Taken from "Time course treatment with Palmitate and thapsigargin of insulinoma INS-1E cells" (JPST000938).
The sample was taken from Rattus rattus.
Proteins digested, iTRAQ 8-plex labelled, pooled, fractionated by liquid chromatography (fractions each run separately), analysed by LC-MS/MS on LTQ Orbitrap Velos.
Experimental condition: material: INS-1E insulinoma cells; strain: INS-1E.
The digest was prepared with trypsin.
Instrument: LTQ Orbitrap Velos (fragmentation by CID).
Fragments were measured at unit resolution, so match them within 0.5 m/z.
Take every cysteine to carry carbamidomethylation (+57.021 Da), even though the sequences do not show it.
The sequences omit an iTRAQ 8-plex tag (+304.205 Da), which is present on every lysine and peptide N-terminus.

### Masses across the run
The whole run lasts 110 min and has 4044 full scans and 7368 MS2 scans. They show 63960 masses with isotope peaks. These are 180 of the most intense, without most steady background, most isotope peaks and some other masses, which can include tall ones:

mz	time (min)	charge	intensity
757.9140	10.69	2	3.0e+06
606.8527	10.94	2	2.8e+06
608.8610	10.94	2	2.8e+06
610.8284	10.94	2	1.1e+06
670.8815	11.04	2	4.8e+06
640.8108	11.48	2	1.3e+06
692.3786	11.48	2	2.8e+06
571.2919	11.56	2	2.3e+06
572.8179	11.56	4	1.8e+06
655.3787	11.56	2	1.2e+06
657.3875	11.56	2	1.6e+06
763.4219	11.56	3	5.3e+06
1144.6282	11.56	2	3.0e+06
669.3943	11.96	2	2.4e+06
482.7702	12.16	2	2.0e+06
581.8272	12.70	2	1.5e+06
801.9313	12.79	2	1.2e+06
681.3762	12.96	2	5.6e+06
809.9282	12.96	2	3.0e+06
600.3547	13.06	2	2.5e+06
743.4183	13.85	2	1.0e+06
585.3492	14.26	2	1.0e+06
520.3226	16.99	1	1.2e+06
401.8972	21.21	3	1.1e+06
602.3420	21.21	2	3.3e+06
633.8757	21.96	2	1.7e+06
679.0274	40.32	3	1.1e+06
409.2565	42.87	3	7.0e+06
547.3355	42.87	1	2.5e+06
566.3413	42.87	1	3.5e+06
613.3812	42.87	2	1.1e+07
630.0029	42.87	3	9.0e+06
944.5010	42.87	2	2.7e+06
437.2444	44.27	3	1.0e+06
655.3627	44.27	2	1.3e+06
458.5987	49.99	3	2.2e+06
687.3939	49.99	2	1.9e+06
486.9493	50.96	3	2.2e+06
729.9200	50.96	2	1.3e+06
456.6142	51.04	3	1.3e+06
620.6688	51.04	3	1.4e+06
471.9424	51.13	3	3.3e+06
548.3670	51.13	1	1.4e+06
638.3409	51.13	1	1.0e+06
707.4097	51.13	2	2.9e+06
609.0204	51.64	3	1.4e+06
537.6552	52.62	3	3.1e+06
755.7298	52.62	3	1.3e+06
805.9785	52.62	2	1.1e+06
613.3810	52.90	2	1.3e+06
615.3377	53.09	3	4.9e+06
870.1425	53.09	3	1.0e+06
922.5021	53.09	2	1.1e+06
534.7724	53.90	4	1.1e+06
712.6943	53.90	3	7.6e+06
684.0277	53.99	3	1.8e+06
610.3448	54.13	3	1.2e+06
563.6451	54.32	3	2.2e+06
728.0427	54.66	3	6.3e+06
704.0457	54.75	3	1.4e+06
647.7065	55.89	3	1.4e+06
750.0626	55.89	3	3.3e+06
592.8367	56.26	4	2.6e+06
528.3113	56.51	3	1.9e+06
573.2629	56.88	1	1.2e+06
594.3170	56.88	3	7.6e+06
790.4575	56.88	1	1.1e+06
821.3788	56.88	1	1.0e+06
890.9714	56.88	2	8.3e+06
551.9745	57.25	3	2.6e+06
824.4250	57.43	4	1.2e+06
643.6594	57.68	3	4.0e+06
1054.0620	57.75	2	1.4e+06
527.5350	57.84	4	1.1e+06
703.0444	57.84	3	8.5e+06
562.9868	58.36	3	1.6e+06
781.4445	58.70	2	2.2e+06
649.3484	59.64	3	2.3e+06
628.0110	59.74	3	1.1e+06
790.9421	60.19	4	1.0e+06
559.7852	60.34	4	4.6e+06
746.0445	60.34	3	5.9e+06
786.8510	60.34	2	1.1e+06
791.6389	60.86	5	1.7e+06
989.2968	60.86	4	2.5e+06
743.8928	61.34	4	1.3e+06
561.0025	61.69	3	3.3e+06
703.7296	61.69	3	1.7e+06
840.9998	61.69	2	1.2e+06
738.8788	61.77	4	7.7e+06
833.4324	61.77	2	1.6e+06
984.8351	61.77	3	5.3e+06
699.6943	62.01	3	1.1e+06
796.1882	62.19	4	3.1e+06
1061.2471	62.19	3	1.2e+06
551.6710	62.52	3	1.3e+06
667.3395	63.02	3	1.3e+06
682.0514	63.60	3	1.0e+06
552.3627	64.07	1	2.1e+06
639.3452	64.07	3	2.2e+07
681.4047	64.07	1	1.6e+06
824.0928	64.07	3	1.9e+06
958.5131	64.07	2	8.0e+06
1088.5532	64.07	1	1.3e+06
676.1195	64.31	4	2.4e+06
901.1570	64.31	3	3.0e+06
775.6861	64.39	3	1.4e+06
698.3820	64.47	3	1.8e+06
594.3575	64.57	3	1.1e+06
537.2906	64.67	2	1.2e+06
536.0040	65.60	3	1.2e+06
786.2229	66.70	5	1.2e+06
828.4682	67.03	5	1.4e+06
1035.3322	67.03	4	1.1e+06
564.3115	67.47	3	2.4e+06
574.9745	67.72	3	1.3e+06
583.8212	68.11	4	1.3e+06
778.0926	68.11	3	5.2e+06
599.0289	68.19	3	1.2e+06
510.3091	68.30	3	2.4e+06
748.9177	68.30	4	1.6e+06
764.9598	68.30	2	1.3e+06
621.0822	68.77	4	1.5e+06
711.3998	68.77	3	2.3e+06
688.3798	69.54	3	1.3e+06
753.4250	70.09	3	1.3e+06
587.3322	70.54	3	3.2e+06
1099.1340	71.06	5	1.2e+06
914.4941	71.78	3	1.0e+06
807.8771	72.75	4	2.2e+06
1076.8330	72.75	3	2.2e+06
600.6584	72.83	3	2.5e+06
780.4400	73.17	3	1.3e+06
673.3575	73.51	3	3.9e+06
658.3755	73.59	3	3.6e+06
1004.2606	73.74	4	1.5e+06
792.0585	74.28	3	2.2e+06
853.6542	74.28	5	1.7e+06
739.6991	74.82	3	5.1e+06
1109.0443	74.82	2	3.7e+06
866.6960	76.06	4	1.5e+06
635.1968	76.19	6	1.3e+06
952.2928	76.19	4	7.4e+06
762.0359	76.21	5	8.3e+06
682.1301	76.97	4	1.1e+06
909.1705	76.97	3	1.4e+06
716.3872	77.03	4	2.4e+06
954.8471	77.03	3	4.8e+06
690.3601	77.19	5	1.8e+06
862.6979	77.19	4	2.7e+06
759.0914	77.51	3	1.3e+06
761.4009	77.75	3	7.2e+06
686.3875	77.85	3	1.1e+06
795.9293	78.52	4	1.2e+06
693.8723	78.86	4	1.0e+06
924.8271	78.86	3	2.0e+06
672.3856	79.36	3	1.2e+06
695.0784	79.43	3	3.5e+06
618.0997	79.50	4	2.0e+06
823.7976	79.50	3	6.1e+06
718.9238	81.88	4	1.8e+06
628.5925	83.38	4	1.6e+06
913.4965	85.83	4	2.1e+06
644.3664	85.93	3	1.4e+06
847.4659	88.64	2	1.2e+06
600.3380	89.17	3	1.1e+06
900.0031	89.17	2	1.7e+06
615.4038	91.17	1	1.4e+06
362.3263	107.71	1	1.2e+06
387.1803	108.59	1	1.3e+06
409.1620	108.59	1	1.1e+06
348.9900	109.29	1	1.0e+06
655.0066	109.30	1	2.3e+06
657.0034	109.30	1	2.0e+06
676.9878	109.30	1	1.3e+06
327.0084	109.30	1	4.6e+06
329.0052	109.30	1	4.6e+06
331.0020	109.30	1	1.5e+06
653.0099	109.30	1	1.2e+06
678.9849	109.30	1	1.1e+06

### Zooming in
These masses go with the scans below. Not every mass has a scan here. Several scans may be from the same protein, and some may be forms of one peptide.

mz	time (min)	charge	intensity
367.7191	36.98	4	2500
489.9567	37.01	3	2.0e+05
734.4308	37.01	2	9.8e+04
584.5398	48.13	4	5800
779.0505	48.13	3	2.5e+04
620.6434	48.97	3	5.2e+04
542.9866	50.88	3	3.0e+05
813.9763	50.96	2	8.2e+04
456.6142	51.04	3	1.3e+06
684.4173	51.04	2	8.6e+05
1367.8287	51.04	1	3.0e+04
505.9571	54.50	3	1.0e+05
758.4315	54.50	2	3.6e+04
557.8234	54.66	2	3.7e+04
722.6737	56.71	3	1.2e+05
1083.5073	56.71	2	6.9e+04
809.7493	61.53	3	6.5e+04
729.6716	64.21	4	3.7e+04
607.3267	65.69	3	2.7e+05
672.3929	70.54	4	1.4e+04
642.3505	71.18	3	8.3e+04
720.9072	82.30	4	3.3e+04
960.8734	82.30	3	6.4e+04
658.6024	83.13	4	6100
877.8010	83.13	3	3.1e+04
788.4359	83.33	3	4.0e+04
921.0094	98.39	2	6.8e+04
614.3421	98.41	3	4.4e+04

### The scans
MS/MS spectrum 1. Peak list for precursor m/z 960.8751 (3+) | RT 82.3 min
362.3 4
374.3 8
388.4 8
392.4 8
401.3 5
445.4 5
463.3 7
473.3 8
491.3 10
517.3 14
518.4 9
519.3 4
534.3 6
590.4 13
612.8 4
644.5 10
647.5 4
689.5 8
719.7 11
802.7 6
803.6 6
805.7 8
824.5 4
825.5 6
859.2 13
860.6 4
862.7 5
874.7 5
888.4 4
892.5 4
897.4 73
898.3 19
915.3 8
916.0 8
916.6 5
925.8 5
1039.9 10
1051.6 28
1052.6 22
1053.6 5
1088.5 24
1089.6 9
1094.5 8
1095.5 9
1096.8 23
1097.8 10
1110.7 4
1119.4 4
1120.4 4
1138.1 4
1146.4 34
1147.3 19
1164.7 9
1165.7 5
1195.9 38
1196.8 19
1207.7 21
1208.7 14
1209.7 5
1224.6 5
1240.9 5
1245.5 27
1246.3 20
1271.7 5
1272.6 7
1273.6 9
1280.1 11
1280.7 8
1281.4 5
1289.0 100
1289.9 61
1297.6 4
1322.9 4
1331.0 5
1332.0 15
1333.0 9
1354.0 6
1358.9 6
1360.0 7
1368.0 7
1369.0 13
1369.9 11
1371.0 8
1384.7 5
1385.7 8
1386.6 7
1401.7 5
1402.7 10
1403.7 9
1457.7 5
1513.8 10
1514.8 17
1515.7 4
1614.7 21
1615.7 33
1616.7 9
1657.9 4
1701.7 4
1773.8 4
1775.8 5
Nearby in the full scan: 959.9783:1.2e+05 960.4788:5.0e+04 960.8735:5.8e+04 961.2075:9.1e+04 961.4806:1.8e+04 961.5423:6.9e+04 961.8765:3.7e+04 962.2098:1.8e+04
Peptide: SVVVNGIDLLENVPPRTENELLR
Assignment confidence: 0.99
Protein: Coronin (Coro2b, F1LMV9, Rattus norvegicus)
Peak assignments: y15^2 at 897.4; y21^2 at 1195.9; y20^2 at 1146.4; y22^2 at 1245.5; b8 at 1088.5; y19^2 at 1096.8; y10-17 at 1207.7; y10-17 13C at 1208.7; b3 at 590.4; y12^2 at 719.7; b2 at 491.3; y18^2 at 1039.9; y5 at 644.5; b8 13C at 1089.6; b1 at 392.4; b4 at 689.5; b2-18 at 473.3; a2 at 463.3; b5 at 803.6; b22^2 at 1354.0; y10 at 1224.6; b20^2 at 1240.9; y7 at 874.7; y3 at 401.3; y10^2 at 612.8; b18^2 at 1119.4; b6 at 860.6

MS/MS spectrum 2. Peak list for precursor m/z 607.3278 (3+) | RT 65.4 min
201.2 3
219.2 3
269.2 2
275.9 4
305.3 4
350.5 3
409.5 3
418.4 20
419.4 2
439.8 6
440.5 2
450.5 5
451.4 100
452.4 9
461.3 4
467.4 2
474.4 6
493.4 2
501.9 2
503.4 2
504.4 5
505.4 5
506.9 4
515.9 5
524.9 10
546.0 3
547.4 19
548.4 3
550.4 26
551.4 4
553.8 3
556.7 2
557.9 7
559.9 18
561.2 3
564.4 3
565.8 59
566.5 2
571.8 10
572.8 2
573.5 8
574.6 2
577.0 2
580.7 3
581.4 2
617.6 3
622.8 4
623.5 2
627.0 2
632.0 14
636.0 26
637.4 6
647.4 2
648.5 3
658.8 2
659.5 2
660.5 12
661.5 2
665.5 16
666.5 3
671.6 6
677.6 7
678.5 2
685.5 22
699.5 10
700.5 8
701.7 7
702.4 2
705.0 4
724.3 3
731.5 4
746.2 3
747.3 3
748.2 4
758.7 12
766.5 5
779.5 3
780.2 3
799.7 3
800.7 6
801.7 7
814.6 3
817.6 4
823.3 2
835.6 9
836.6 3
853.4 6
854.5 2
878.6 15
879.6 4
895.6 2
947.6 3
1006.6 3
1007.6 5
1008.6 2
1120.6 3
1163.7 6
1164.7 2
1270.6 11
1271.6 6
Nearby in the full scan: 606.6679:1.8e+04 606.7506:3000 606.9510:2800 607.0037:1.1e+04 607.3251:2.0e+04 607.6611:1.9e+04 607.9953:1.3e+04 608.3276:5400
Peptide: not identified

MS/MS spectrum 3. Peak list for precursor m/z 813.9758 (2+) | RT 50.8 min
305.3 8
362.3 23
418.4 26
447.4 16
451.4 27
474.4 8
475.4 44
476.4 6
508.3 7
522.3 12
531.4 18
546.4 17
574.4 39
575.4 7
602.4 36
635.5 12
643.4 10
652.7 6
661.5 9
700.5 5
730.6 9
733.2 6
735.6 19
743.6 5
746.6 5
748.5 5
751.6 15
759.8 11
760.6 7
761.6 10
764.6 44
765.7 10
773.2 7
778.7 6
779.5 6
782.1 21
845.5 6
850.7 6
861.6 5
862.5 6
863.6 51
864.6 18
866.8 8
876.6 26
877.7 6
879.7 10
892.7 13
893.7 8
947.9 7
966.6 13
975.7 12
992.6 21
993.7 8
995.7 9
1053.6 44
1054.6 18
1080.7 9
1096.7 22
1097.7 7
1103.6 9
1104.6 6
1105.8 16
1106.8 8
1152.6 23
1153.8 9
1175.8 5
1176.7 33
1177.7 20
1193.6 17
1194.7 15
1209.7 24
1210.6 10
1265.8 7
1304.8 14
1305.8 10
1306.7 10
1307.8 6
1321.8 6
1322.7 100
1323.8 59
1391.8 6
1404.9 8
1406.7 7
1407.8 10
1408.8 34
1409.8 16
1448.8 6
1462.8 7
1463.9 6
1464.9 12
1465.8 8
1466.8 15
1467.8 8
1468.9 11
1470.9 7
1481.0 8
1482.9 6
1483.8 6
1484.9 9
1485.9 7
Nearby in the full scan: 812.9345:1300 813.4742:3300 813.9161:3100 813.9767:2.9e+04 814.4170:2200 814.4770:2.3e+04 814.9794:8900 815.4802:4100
Peptide: GLVSSDELAK
Assignment confidence: 0.99
Protein: Spectrin alpha chain, non-erythrocytic 1 (Sptan1, P16086, Rattus norvegicus)
Peak assignments: b6 at 863.6; b2 at 475.4; y4 at 764.6; y7 at 1053.6; b3 at 574.4; b9 at 1176.7; y1 at 451.4; y8 at 1152.6; b1 at 362.3; b7 at 992.6; b9 13C at 1177.7; y7 13C at 1054.6; b6 13C at 864.6; a3 at 546.4; a2 at 447.4; b8 at 1105.8; y6 at 966.6; y2 at 522.3; y3 at 635.5; y4 13C at 765.7; y5 at 879.7; b4-18 at 643.4; y8 13C at 1153.8; b4 at 661.5; b8 13C at 1106.8; b7 13C at 993.7; y9 at 1265.8; b3 13C at 575.4; b6-18 at 845.5; b2 13C at 476.4; y5-17 at 862.5; b5 at 748.5; y4-18 at 746.6; y5-18 at 861.6

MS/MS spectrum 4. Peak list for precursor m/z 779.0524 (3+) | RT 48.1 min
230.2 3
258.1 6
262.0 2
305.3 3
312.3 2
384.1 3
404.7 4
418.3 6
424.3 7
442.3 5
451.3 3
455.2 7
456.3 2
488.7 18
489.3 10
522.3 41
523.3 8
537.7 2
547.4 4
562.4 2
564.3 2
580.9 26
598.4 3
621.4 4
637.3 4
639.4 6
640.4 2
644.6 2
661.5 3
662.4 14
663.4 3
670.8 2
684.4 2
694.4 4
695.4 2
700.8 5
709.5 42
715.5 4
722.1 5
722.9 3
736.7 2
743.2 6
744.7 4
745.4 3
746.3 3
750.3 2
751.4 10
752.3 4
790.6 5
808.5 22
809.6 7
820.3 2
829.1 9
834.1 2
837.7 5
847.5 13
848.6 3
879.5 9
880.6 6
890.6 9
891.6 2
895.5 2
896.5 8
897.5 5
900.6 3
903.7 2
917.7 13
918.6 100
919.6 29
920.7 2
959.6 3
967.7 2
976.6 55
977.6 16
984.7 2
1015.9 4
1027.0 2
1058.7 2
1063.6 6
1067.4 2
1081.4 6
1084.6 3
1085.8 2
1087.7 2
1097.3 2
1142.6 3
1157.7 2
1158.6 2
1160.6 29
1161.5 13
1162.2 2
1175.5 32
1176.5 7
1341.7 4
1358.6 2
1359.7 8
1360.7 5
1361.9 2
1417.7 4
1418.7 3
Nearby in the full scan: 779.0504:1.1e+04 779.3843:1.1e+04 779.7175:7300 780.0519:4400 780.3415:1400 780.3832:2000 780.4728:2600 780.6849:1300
Peptide: LEDQGAPCPSPAGGGDPLHR
Assignment confidence: 0.99
Protein: Polycystin-2 (Pkd2, A6K5R6, Rattus norvegicus)
Peak assignments: b6 at 918.6; y10 at 976.6; y14^2 at 709.5; y4 at 522.3; b8 at 1175.5; b6 13C at 919.6; y12 at 1160.6; y12^2 at 580.9; y8 at 808.5; y10^2 at 488.7; y10 13C at 977.6; b3 at 662.4; y12 13C at 1161.5; b5 at 847.5; y7 at 751.4; y9 at 879.5; a6 at 890.6; y4 13C at 523.3; b10 at 1359.7; b8 13C at 1176.5; y8 13C at 809.6; y11 at 1063.6; b1 at 418.3; y9 13C at 880.6; b10 13C at 1360.7; b4 at 790.6; y7 13C at 752.3; y5 at 637.3; b10-18 at 1341.7; y14 at 1417.7; b2 at 547.4; y6 at 694.4; b5 13C at 848.6; y14 13C at 1418.7; b3 13C at 663.4; y2 at 312.3; y6 13C at 695.4

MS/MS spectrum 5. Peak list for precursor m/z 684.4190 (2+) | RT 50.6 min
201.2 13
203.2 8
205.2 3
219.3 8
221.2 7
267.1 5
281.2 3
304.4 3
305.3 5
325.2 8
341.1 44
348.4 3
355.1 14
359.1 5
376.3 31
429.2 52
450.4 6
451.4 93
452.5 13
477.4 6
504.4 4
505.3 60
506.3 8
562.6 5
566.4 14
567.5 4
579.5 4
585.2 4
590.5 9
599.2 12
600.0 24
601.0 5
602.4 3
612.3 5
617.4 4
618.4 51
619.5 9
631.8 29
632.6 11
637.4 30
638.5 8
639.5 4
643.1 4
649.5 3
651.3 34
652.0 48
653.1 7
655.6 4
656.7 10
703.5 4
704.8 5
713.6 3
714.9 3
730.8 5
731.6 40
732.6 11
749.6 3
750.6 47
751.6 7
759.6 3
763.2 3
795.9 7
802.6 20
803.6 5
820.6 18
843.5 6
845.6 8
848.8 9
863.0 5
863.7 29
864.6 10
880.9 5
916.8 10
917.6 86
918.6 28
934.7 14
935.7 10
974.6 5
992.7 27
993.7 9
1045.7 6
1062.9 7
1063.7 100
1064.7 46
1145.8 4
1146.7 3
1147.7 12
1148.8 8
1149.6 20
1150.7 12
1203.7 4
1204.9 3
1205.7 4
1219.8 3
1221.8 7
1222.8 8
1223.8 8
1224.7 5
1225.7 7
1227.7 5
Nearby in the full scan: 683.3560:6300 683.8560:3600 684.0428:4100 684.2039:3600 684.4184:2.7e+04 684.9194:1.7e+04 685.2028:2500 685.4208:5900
Peptide: AEIIADK
Assignment confidence: 0.99
Protein: Heterogeneous nuclear ribonucleoprotein A0 (Hnrnpa0, A0ABK0LU98, Rattus norvegicus)
Peak assignments: y1 at 451.4; b6 at 917.6; b2 at 505.3; b3 at 618.4; y4 at 750.6; b4 at 731.6; b1 at 376.3; y3 at 637.4; y5 at 863.7; b6 13C at 918.6; y6 at 992.7; b5 at 802.6; y2 at 566.4; y1 13C at 452.5; b4 13C at 732.6; y5 13C at 864.6; y6 13C at 993.7; a3 at 590.5; y3 13C at 638.5; b2 13C at 506.3; y5-18 at 845.6; y4 13C at 751.6; a2 at 477.4; y6-18 at 974.6; b5 13C at 803.6; a4 at 703.5; y2 13C at 567.5; a1 at 348.4

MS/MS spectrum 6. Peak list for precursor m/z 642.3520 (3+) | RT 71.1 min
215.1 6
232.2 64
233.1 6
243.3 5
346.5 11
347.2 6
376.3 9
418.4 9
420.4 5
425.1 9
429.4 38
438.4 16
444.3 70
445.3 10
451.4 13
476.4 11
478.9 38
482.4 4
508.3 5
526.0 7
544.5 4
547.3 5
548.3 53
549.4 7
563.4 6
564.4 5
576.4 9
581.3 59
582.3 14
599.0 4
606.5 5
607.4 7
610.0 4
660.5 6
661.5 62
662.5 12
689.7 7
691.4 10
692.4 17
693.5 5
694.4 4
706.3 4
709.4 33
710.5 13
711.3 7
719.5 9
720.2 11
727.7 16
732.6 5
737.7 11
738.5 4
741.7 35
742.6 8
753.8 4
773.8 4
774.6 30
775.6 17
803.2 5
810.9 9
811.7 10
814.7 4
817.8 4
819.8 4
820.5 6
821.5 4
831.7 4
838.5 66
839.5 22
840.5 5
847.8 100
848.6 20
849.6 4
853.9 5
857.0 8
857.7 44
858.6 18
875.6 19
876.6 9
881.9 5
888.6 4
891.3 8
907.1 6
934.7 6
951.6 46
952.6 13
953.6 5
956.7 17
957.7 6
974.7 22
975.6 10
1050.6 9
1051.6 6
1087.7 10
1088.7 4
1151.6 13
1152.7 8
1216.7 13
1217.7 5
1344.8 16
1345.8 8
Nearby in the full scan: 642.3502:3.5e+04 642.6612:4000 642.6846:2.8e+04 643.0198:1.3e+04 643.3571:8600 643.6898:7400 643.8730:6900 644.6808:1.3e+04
Peptide: AGDIITVLEQHPDGR
Assignment confidence: 0.99
Protein: Caskin-1 (Caskin1, Q8VHK2, Rattus norvegicus)
Peak assignments: b13^2 at 847.8; y4 at 444.3; y7 at 838.5; y2 at 232.2; b4 at 661.5; y5 at 581.3; b3 at 548.3; y8 at 951.6; b6-18 at 857.7; b7-18^2 at 478.9; b11^2 at 741.7; y6 at 709.4; b5 at 774.6; y7 13C at 839.5; b7 at 974.7; b6 at 875.6; b6-18 13C at 858.6; b7-18 at 956.7; y6-17 at 692.4; b6^2 at 438.4; b10 at 1344.8; y5 13C at 582.3; y10 at 1151.6; b9 at 1216.7; y8 13C at 952.6; y6 13C at 710.5; b4 13C at 662.5; y8^2 at 476.4; y4 13C at 445.3; y6-18 at 691.4; b8 at 1087.7; b7 13C at 975.6; y9 at 1050.6; b1 at 376.3; b6 13C at 876.6; y10^2 at 576.4; b10 13C at 1345.8; y10 13C at 1152.7; b3 13C at 549.4; y9^2 at 526.0; y12^2 at 689.7; y3 at 347.2; b7-18 13C at 957.7; y5-18 at 563.4; y9 13C at 1051.6; b9 13C at 1217.7; y6-17 13C at 693.5; b8 13C at 1088.7; b8^2 at 544.5

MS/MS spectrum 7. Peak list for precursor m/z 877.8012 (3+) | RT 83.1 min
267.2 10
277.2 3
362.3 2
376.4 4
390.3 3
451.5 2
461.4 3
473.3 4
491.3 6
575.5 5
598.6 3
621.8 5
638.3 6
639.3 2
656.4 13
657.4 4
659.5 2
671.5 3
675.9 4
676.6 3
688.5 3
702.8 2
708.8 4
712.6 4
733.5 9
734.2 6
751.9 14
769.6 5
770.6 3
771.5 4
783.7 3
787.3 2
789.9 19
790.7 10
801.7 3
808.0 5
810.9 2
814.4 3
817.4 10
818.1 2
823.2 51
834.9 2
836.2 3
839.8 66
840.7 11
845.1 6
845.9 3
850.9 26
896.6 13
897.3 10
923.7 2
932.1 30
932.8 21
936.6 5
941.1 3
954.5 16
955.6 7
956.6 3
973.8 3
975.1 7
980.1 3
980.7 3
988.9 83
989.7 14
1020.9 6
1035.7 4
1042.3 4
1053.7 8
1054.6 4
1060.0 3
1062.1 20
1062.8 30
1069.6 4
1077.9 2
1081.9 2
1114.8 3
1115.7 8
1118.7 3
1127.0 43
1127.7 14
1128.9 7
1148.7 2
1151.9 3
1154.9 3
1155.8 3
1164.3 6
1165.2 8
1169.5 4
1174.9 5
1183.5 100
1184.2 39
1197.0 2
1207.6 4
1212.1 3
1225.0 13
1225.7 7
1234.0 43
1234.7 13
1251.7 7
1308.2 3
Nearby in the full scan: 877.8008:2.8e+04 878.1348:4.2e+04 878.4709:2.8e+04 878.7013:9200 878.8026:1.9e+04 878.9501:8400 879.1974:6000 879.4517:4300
Peptide: ALKNNSNDIVNAIM[Oxidation]ELTM[Oxidation]
Assignment confidence: 0.99
Protein: Nascent polypeptide associated complex subunit alpha (Naca, M0R9L0, Rattus norvegicus)
Peak assignments: b16^2 at 1183.5; b13^2 at 988.9; b10^2 at 839.8; b17^2 at 1234.0; b15^2 at 1127.0; b12^2 at 932.1; b14^2 at 1062.1; b9^2 or y14-18^2 at 789.9; y8 at 954.5; y5 at 656.4; b11^2 at 896.6; b17-18^2 at 1225.0; y2 at 267.2; b8^2 at 733.5; y9 at 1053.7; y8 13C at 955.6; y4-18 at 491.3; y5-18 at 638.3; y6 at 769.6; y5 13C at 657.4; y9 13C at 1054.6; b4 at 1035.7; b1 at 376.4; y6 13C at 770.6; y5-18 13C at 639.3

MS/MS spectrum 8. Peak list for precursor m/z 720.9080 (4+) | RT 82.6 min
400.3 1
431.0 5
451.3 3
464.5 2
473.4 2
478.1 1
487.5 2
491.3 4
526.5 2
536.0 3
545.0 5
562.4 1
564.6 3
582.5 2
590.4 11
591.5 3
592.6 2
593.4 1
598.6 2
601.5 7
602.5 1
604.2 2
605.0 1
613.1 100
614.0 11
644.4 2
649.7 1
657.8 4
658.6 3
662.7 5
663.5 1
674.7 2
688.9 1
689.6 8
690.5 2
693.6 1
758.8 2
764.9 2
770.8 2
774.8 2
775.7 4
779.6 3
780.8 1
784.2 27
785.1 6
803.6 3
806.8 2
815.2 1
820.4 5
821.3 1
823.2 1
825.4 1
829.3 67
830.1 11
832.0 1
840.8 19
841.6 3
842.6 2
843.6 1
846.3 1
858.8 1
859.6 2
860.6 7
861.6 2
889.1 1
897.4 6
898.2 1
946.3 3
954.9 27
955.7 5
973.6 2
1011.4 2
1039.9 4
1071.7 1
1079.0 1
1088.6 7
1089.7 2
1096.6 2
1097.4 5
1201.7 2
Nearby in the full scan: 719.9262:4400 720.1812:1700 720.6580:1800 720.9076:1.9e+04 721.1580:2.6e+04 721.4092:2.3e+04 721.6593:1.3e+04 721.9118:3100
The same neutral mass as scan 1, at another charge and at about the same time. Shared peaks include scan 1's b2, b3, b4, b5, b6, b8, y10^2 and y18^2.
Peptide: SVVVNGIDLLENVPPRTENELLR
Assignment confidence: 0.99
Protein: Coronin (Coro2b, F1LMV9, Rattus norvegicus)
Peak assignments: y10^2 at 613.1; b13^2 at 829.3; y16^2 at 954.9; y13^2 at 784.2; y14^2 at 840.8; b3 at 590.4; b4 at 689.6; b8 at 1088.6; b6 at 860.6; y18^2 at 1039.9; b2 at 491.3; b5 at 803.6; b12^2 at 779.6; b3 13C at 591.5; b9 at 1201.7; b6 13C at 861.6; b4 13C at 690.5; b8 13C at 1089.7

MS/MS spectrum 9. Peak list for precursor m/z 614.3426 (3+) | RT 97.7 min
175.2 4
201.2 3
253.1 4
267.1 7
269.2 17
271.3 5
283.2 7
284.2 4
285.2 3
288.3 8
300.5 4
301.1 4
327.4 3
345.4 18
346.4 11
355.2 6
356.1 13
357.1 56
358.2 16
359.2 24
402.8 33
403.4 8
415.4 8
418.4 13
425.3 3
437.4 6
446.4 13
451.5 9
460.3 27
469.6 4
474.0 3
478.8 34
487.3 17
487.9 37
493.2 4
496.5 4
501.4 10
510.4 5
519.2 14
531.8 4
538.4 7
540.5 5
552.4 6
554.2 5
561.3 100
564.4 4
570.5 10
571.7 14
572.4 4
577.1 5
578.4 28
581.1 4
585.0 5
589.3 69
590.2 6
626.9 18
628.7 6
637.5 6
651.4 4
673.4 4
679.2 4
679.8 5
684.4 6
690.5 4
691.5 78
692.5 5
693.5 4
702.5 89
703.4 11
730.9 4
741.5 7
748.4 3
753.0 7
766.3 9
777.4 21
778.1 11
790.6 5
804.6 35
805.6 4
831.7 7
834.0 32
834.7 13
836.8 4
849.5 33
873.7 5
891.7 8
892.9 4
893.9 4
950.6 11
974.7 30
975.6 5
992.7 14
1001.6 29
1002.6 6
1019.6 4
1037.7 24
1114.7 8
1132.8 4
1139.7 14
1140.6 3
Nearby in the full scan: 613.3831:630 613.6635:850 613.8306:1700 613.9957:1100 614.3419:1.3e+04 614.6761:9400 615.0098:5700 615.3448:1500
Peptide: LCLISTFLEDGIR
Assignment confidence: 0.99
Protein: Surfeit locus protein 1 (Surf4, A0A8L2UMZ7, Rattus norvegicus)
Peak assignments: y6 at 702.5; b3 or b9^2 at 691.5; y5 at 589.3; b6-18^2 at 487.9; b4 at 804.6; y7 at 849.5; b12^2 at 834.0; b2 at 578.4; y4 at 460.3; y9 at 1037.7; b11^2 at 777.4; b8^2 at 626.9; y3 at 345.4; y9^2 at 519.2; b6 at 992.7; b7 at 1139.7; b1 at 418.4; b5^2 at 446.4; y6 13C at 703.4; y8 at 950.6; b7^2 at 570.5; b5 at 891.7; y2 at 288.3; y5 13C at 590.2; y2-17 at 271.3; b4 13C at 805.6; y1 at 175.2; y7^2 at 425.3; b7 13C at 1140.6

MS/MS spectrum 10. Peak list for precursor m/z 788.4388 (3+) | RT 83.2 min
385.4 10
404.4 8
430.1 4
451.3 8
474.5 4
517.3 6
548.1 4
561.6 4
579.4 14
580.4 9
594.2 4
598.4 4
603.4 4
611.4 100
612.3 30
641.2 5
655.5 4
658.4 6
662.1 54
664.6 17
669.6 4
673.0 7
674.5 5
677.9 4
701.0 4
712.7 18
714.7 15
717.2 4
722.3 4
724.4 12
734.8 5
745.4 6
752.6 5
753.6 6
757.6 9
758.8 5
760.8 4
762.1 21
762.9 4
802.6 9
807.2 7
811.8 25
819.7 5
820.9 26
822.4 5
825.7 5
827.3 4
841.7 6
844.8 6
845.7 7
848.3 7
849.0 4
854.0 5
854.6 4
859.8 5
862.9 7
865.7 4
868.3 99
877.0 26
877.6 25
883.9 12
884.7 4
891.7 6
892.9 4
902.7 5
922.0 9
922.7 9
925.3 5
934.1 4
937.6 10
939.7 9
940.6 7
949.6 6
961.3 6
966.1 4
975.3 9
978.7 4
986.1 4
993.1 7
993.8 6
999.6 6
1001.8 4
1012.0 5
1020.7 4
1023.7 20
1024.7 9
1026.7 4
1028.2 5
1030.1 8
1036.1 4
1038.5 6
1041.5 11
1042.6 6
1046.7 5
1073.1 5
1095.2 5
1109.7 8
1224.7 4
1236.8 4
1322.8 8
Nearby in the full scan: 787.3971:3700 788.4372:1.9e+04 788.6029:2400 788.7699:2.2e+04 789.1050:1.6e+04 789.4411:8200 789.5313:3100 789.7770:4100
Peptide: VLFICTANVTDTIPEPLR
Assignment confidence: 0.90
Protein: Lon protease homolog, mitochondrial (Lonp1, Q924S5, Rattus norvegicus)
Peak assignments: y5 at 611.4; b13-18^2 at 868.3; b9^2 at 662.1; y5 13C at 612.3; b12^2 at 820.9; b13^2 at 877.0; b12-18^2 at 811.8; b10^2 at 712.7; b3 at 664.6; y6 at 724.4; y9 at 1041.5; b5 at 937.6; y3 at 385.4; b9 at 1322.8; b1 at 404.4; b7 at 1109.7; b2 at 517.3; y9 13C at 1042.6; y7 at 825.7

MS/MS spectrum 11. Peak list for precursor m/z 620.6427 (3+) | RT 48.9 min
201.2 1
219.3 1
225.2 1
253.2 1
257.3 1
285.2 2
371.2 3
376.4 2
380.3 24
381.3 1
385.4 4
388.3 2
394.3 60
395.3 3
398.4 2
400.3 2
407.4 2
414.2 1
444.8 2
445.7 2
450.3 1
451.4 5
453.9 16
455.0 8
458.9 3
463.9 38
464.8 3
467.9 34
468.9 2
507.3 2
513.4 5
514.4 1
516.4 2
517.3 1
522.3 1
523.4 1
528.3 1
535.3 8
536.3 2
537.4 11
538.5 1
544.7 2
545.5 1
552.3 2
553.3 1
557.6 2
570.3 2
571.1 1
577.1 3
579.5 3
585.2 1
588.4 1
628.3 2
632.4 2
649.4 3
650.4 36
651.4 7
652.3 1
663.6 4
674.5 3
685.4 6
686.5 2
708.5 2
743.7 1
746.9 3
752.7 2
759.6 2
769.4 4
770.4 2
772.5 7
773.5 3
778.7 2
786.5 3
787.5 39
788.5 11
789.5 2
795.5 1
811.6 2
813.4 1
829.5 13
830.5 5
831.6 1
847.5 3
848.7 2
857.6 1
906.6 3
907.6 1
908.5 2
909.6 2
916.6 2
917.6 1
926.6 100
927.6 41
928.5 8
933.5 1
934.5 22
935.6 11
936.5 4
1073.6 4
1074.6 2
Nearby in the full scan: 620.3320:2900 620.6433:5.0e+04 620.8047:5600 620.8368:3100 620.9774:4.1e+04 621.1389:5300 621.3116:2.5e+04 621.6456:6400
Peptide: TEDHFPGSGDRPQL
Assignment confidence: 0.99
Protein: Cappuccino homolog (Mouse) (Bloc1s4, A6IJX8, Rattus norvegicus)
Peak assignments: y9 at 926.6; b4^2 at 394.3; y9 13C at 927.6; b4 at 787.5; y9^2 at 463.9; b3 at 650.4; b5^2 at 467.9; b5 at 934.5; y8 at 829.5; b5 13C at 935.6; y10^2 at 537.4; b4 13C at 788.5; b2 at 535.3; b3 13C at 651.4; y7 at 772.5; y6 at 685.4; y8 13C at 830.5; y4 at 513.4; b4-18 at 769.4; y10 at 1073.6; y12^2 at 663.6; a5 at 906.6; b10^2 at 674.5; y7 13C at 773.5; y6 13C at 686.5; y9-18 at 908.5; b6^2 at 516.4; b2 13C at 536.3; y9-18 13C at 909.6; y10 13C at 1074.6; b4-18 13C at 770.4; y4 13C at 514.4

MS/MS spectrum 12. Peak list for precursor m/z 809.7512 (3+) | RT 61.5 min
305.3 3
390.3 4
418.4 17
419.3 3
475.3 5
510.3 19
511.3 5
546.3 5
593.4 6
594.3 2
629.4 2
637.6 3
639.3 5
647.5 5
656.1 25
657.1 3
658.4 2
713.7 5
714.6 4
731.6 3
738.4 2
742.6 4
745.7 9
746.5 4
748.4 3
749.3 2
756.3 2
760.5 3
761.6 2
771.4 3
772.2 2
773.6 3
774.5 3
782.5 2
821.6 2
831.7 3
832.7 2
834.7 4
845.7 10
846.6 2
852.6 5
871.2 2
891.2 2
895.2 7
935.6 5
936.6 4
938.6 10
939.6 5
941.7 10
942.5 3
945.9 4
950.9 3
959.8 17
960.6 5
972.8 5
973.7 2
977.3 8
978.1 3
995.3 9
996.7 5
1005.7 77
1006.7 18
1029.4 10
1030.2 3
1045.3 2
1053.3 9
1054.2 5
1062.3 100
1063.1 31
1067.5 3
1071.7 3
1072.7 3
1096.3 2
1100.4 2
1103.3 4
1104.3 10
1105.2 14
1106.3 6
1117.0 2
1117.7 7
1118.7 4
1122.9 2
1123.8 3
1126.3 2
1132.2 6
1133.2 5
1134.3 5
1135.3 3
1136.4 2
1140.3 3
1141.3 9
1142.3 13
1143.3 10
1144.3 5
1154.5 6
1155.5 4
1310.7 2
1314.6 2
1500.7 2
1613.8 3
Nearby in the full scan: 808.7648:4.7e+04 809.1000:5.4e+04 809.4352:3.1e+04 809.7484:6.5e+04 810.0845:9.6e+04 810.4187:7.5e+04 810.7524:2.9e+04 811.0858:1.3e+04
Peptide: LGATLANGDRSEEAVEAYTR
Assignment confidence: 0.99
Protein: PEX5-related protein (Pex5l, Q925N3, Rattus norvegicus)
Peak assignments: y19^2 at 1005.7; y11^2 at 656.1; y4 at 510.3; b16^2 at 959.8; b1 at 418.4; y8 at 938.6; b14^2 at 845.7; y17^2 at 941.7; b12^2 at 745.7; b17^2 at 995.3; y18^2 at 977.3; b9 at 1117.7; y10 at 1154.5; b2 at 475.3; b4 at 647.5; y5 at 639.3; y8 13C at 939.6; y4 13C at 511.3; b3 at 546.3; b9 13C at 1118.7; a1 at 390.3; y10 13C at 1155.5; b5 at 760.5; b1 13C at 419.3; b6 at 831.7; y9 at 1067.5; y6 at 738.4; y16^2 at 891.2; y11 at 1310.7; b6 13C at 832.7

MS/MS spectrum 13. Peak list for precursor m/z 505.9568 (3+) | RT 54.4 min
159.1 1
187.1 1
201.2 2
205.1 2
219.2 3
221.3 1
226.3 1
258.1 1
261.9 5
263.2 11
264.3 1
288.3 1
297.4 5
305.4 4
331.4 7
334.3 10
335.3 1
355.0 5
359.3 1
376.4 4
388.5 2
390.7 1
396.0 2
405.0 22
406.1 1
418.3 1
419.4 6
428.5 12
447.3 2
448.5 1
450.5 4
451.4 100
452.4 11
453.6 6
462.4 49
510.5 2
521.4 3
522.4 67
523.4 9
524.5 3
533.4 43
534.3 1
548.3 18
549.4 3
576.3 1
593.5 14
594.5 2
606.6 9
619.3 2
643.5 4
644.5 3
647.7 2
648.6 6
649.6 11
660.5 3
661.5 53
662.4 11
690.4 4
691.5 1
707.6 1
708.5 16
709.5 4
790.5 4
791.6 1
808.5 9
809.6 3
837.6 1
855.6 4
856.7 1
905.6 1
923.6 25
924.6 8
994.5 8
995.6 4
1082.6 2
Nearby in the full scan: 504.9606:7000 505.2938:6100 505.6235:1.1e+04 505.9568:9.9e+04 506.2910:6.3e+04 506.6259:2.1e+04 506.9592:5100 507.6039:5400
Peptide: NELFDAAK
Assignment confidence: 0.99
Protein: ATP-dependent RNA helicase DHX30 (Dhx30, Q5BJS0, Rattus norvegicus)
Peak assignments: y1 at 451.4; y2 at 522.4; b3 at 661.5; b5^2 at 462.4; b7^2 at 533.4; b5 at 923.6; b4^2 at 405.0; b2 at 548.3; y4 at 708.5; y3 at 593.5; y5^2 at 428.5; b3 13C at 662.4; y1 13C at 452.4; y2 13C at 523.4; b4 at 808.5; b6 at 994.5; b5 13C at 924.6; y2^2 at 261.9; y4^2 at 355.0; y3^2 at 297.4; y5 at 855.6; b3-18 at 643.5; b6 13C at 995.6; y4 13C at 709.5; b4-18 at 790.5; b4 13C at 809.6; y3 13C at 594.5; b4-18 13C at 791.6; y5 13C at 856.7

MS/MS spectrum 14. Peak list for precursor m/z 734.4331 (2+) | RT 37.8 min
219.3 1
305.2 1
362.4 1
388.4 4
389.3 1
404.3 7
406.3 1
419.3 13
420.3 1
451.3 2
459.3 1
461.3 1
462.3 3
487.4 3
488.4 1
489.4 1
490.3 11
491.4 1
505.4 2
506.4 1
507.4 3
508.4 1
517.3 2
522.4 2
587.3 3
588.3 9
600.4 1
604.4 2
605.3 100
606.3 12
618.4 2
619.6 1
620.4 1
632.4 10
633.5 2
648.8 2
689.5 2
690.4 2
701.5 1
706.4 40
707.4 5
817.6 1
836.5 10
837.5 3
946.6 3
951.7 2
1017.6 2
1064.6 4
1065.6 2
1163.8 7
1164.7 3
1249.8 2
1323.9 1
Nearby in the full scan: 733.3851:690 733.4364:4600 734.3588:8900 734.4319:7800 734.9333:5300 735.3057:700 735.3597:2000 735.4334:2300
Peptide: VLDGQEAK
Assignment confidence: 0.90
Protein: Methylglutaconyl-CoA hydratase, mitochondrial (Auh, F1LU71, Rattus norvegicus)
Peak assignments: y5 at 836.5; b3 at 632.4; b1 at 404.3; y7 at 1064.6; b6 at 946.6; y5 13C at 837.5; y2-17 at 505.4; b2 at 517.3; y2 at 522.4; y7 13C at 1065.6; b4 at 689.5; y1 at 451.3; b7 at 1017.6; a2 at 489.4

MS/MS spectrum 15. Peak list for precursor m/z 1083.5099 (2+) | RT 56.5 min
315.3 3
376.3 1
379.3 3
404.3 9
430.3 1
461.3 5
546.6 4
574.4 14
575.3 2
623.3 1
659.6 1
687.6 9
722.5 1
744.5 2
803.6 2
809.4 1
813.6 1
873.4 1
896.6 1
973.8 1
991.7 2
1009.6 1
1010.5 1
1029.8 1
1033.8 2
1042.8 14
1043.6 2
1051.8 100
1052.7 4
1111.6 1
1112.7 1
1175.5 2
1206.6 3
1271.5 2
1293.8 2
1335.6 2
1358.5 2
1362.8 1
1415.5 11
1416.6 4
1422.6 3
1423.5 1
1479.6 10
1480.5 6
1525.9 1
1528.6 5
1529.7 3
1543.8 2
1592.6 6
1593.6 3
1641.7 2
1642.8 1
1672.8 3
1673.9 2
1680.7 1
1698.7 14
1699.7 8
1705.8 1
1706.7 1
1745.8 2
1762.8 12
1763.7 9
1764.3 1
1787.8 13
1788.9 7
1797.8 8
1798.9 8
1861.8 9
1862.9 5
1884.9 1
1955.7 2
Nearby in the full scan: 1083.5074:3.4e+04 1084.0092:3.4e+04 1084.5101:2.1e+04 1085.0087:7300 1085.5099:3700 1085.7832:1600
Peptide: VGLIGSCTNSSYEDM[Oxidation]GR
Assignment confidence: 0.99
Protein: Aconitate hydratase, mitochondrial (Aco2, Q9ER34, Rattus norvegicus)
Peak assignments: b3 at 574.4; b14 at 1787.8; y16 at 1762.8; y13 at 1479.6; b4 at 687.6; b1 at 404.3; y16 13C at 1763.7; b14 13C at 1788.9; y13 13C at 1480.5; y14 at 1592.6; b2 at 461.3; a3 at 546.6; b13 at 1672.8; y3 at 379.3; y12 at 1422.6; y14 13C at 1593.6; b9 at 1206.6; b3 13C at 575.3; b5 at 744.5; b13 13C at 1673.9; b10 at 1293.8; b12 at 1543.8; b6-18 at 813.6; a1 at 376.3; y12 13C at 1423.5

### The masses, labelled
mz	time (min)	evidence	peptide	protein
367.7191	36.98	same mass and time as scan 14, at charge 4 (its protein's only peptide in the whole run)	VLDGQEAK	Auh (rests on one peptide)
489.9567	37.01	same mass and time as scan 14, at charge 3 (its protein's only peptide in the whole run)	VLDGQEAK	Auh (rests on one peptide)
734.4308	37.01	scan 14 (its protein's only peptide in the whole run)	VLDGQEAK	Auh (rests on one peptide)
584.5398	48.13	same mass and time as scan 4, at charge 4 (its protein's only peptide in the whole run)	LEDQGAPCPSPAGGGDPLHR	Pkd2 (rests on one peptide)
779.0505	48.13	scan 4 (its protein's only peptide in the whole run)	LEDQGAPCPSPAGGGDPLHR	Pkd2 (rests on one peptide)
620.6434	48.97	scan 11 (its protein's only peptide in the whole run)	TEDHFPGSGDRPQL	Bloc1s4 (rests on one peptide)
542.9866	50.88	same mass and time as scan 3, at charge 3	GLVSSDELAK	Sptan1
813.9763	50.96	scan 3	GLVSSDELAK	Sptan1
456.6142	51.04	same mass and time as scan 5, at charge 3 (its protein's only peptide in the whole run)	AEIIADK	Hnrnpa0 (rests on one peptide)
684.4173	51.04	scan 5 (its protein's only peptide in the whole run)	AEIIADK	Hnrnpa0 (rests on one peptide)
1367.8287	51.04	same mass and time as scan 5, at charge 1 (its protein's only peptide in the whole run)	AEIIADK	Hnrnpa0 (rests on one peptide)
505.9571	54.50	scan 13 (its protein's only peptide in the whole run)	NELFDAAK	Dhx30 (rests on one peptide)
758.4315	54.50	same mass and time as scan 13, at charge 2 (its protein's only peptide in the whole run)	NELFDAAK	Dhx30 (rests on one peptide)
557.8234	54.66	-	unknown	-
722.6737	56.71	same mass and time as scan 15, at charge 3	VGLIGSCTNSSYEDM[Oxidation]GR	Aco2
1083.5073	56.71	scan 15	VGLIGSCTNSSYEDM[Oxidation]GR	Aco2
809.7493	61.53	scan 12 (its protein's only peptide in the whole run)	LGATLANGDRSEEAVEAYTR	Pex5l (rests on one peptide)
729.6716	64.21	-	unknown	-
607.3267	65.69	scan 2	unknown	-
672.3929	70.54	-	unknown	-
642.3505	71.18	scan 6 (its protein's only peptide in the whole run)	AGDIITVLEQHPDGR	Caskin1 (rests on one peptide)
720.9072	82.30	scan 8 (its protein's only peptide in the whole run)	SVVVNGIDLLENVPPRTENELLR	Coro2b (rests on one peptide)
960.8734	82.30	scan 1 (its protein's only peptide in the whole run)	SVVVNGIDLLENVPPRTENELLR	Coro2b (rests on one peptide)
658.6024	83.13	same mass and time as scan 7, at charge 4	ALKNNSNDIVNAIM[Oxidation]ELTM[Oxidation]	Naca
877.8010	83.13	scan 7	ALKNNSNDIVNAIM[Oxidation]ELTM[Oxidation]	Naca
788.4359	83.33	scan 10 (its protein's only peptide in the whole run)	VLFICTANVTDTIPEPLR	Lonp1 (rests on one peptide)
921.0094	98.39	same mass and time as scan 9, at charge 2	LCLISTFLEDGIR	Surf4
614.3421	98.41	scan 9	LCLISTFLEDGIR	Surf4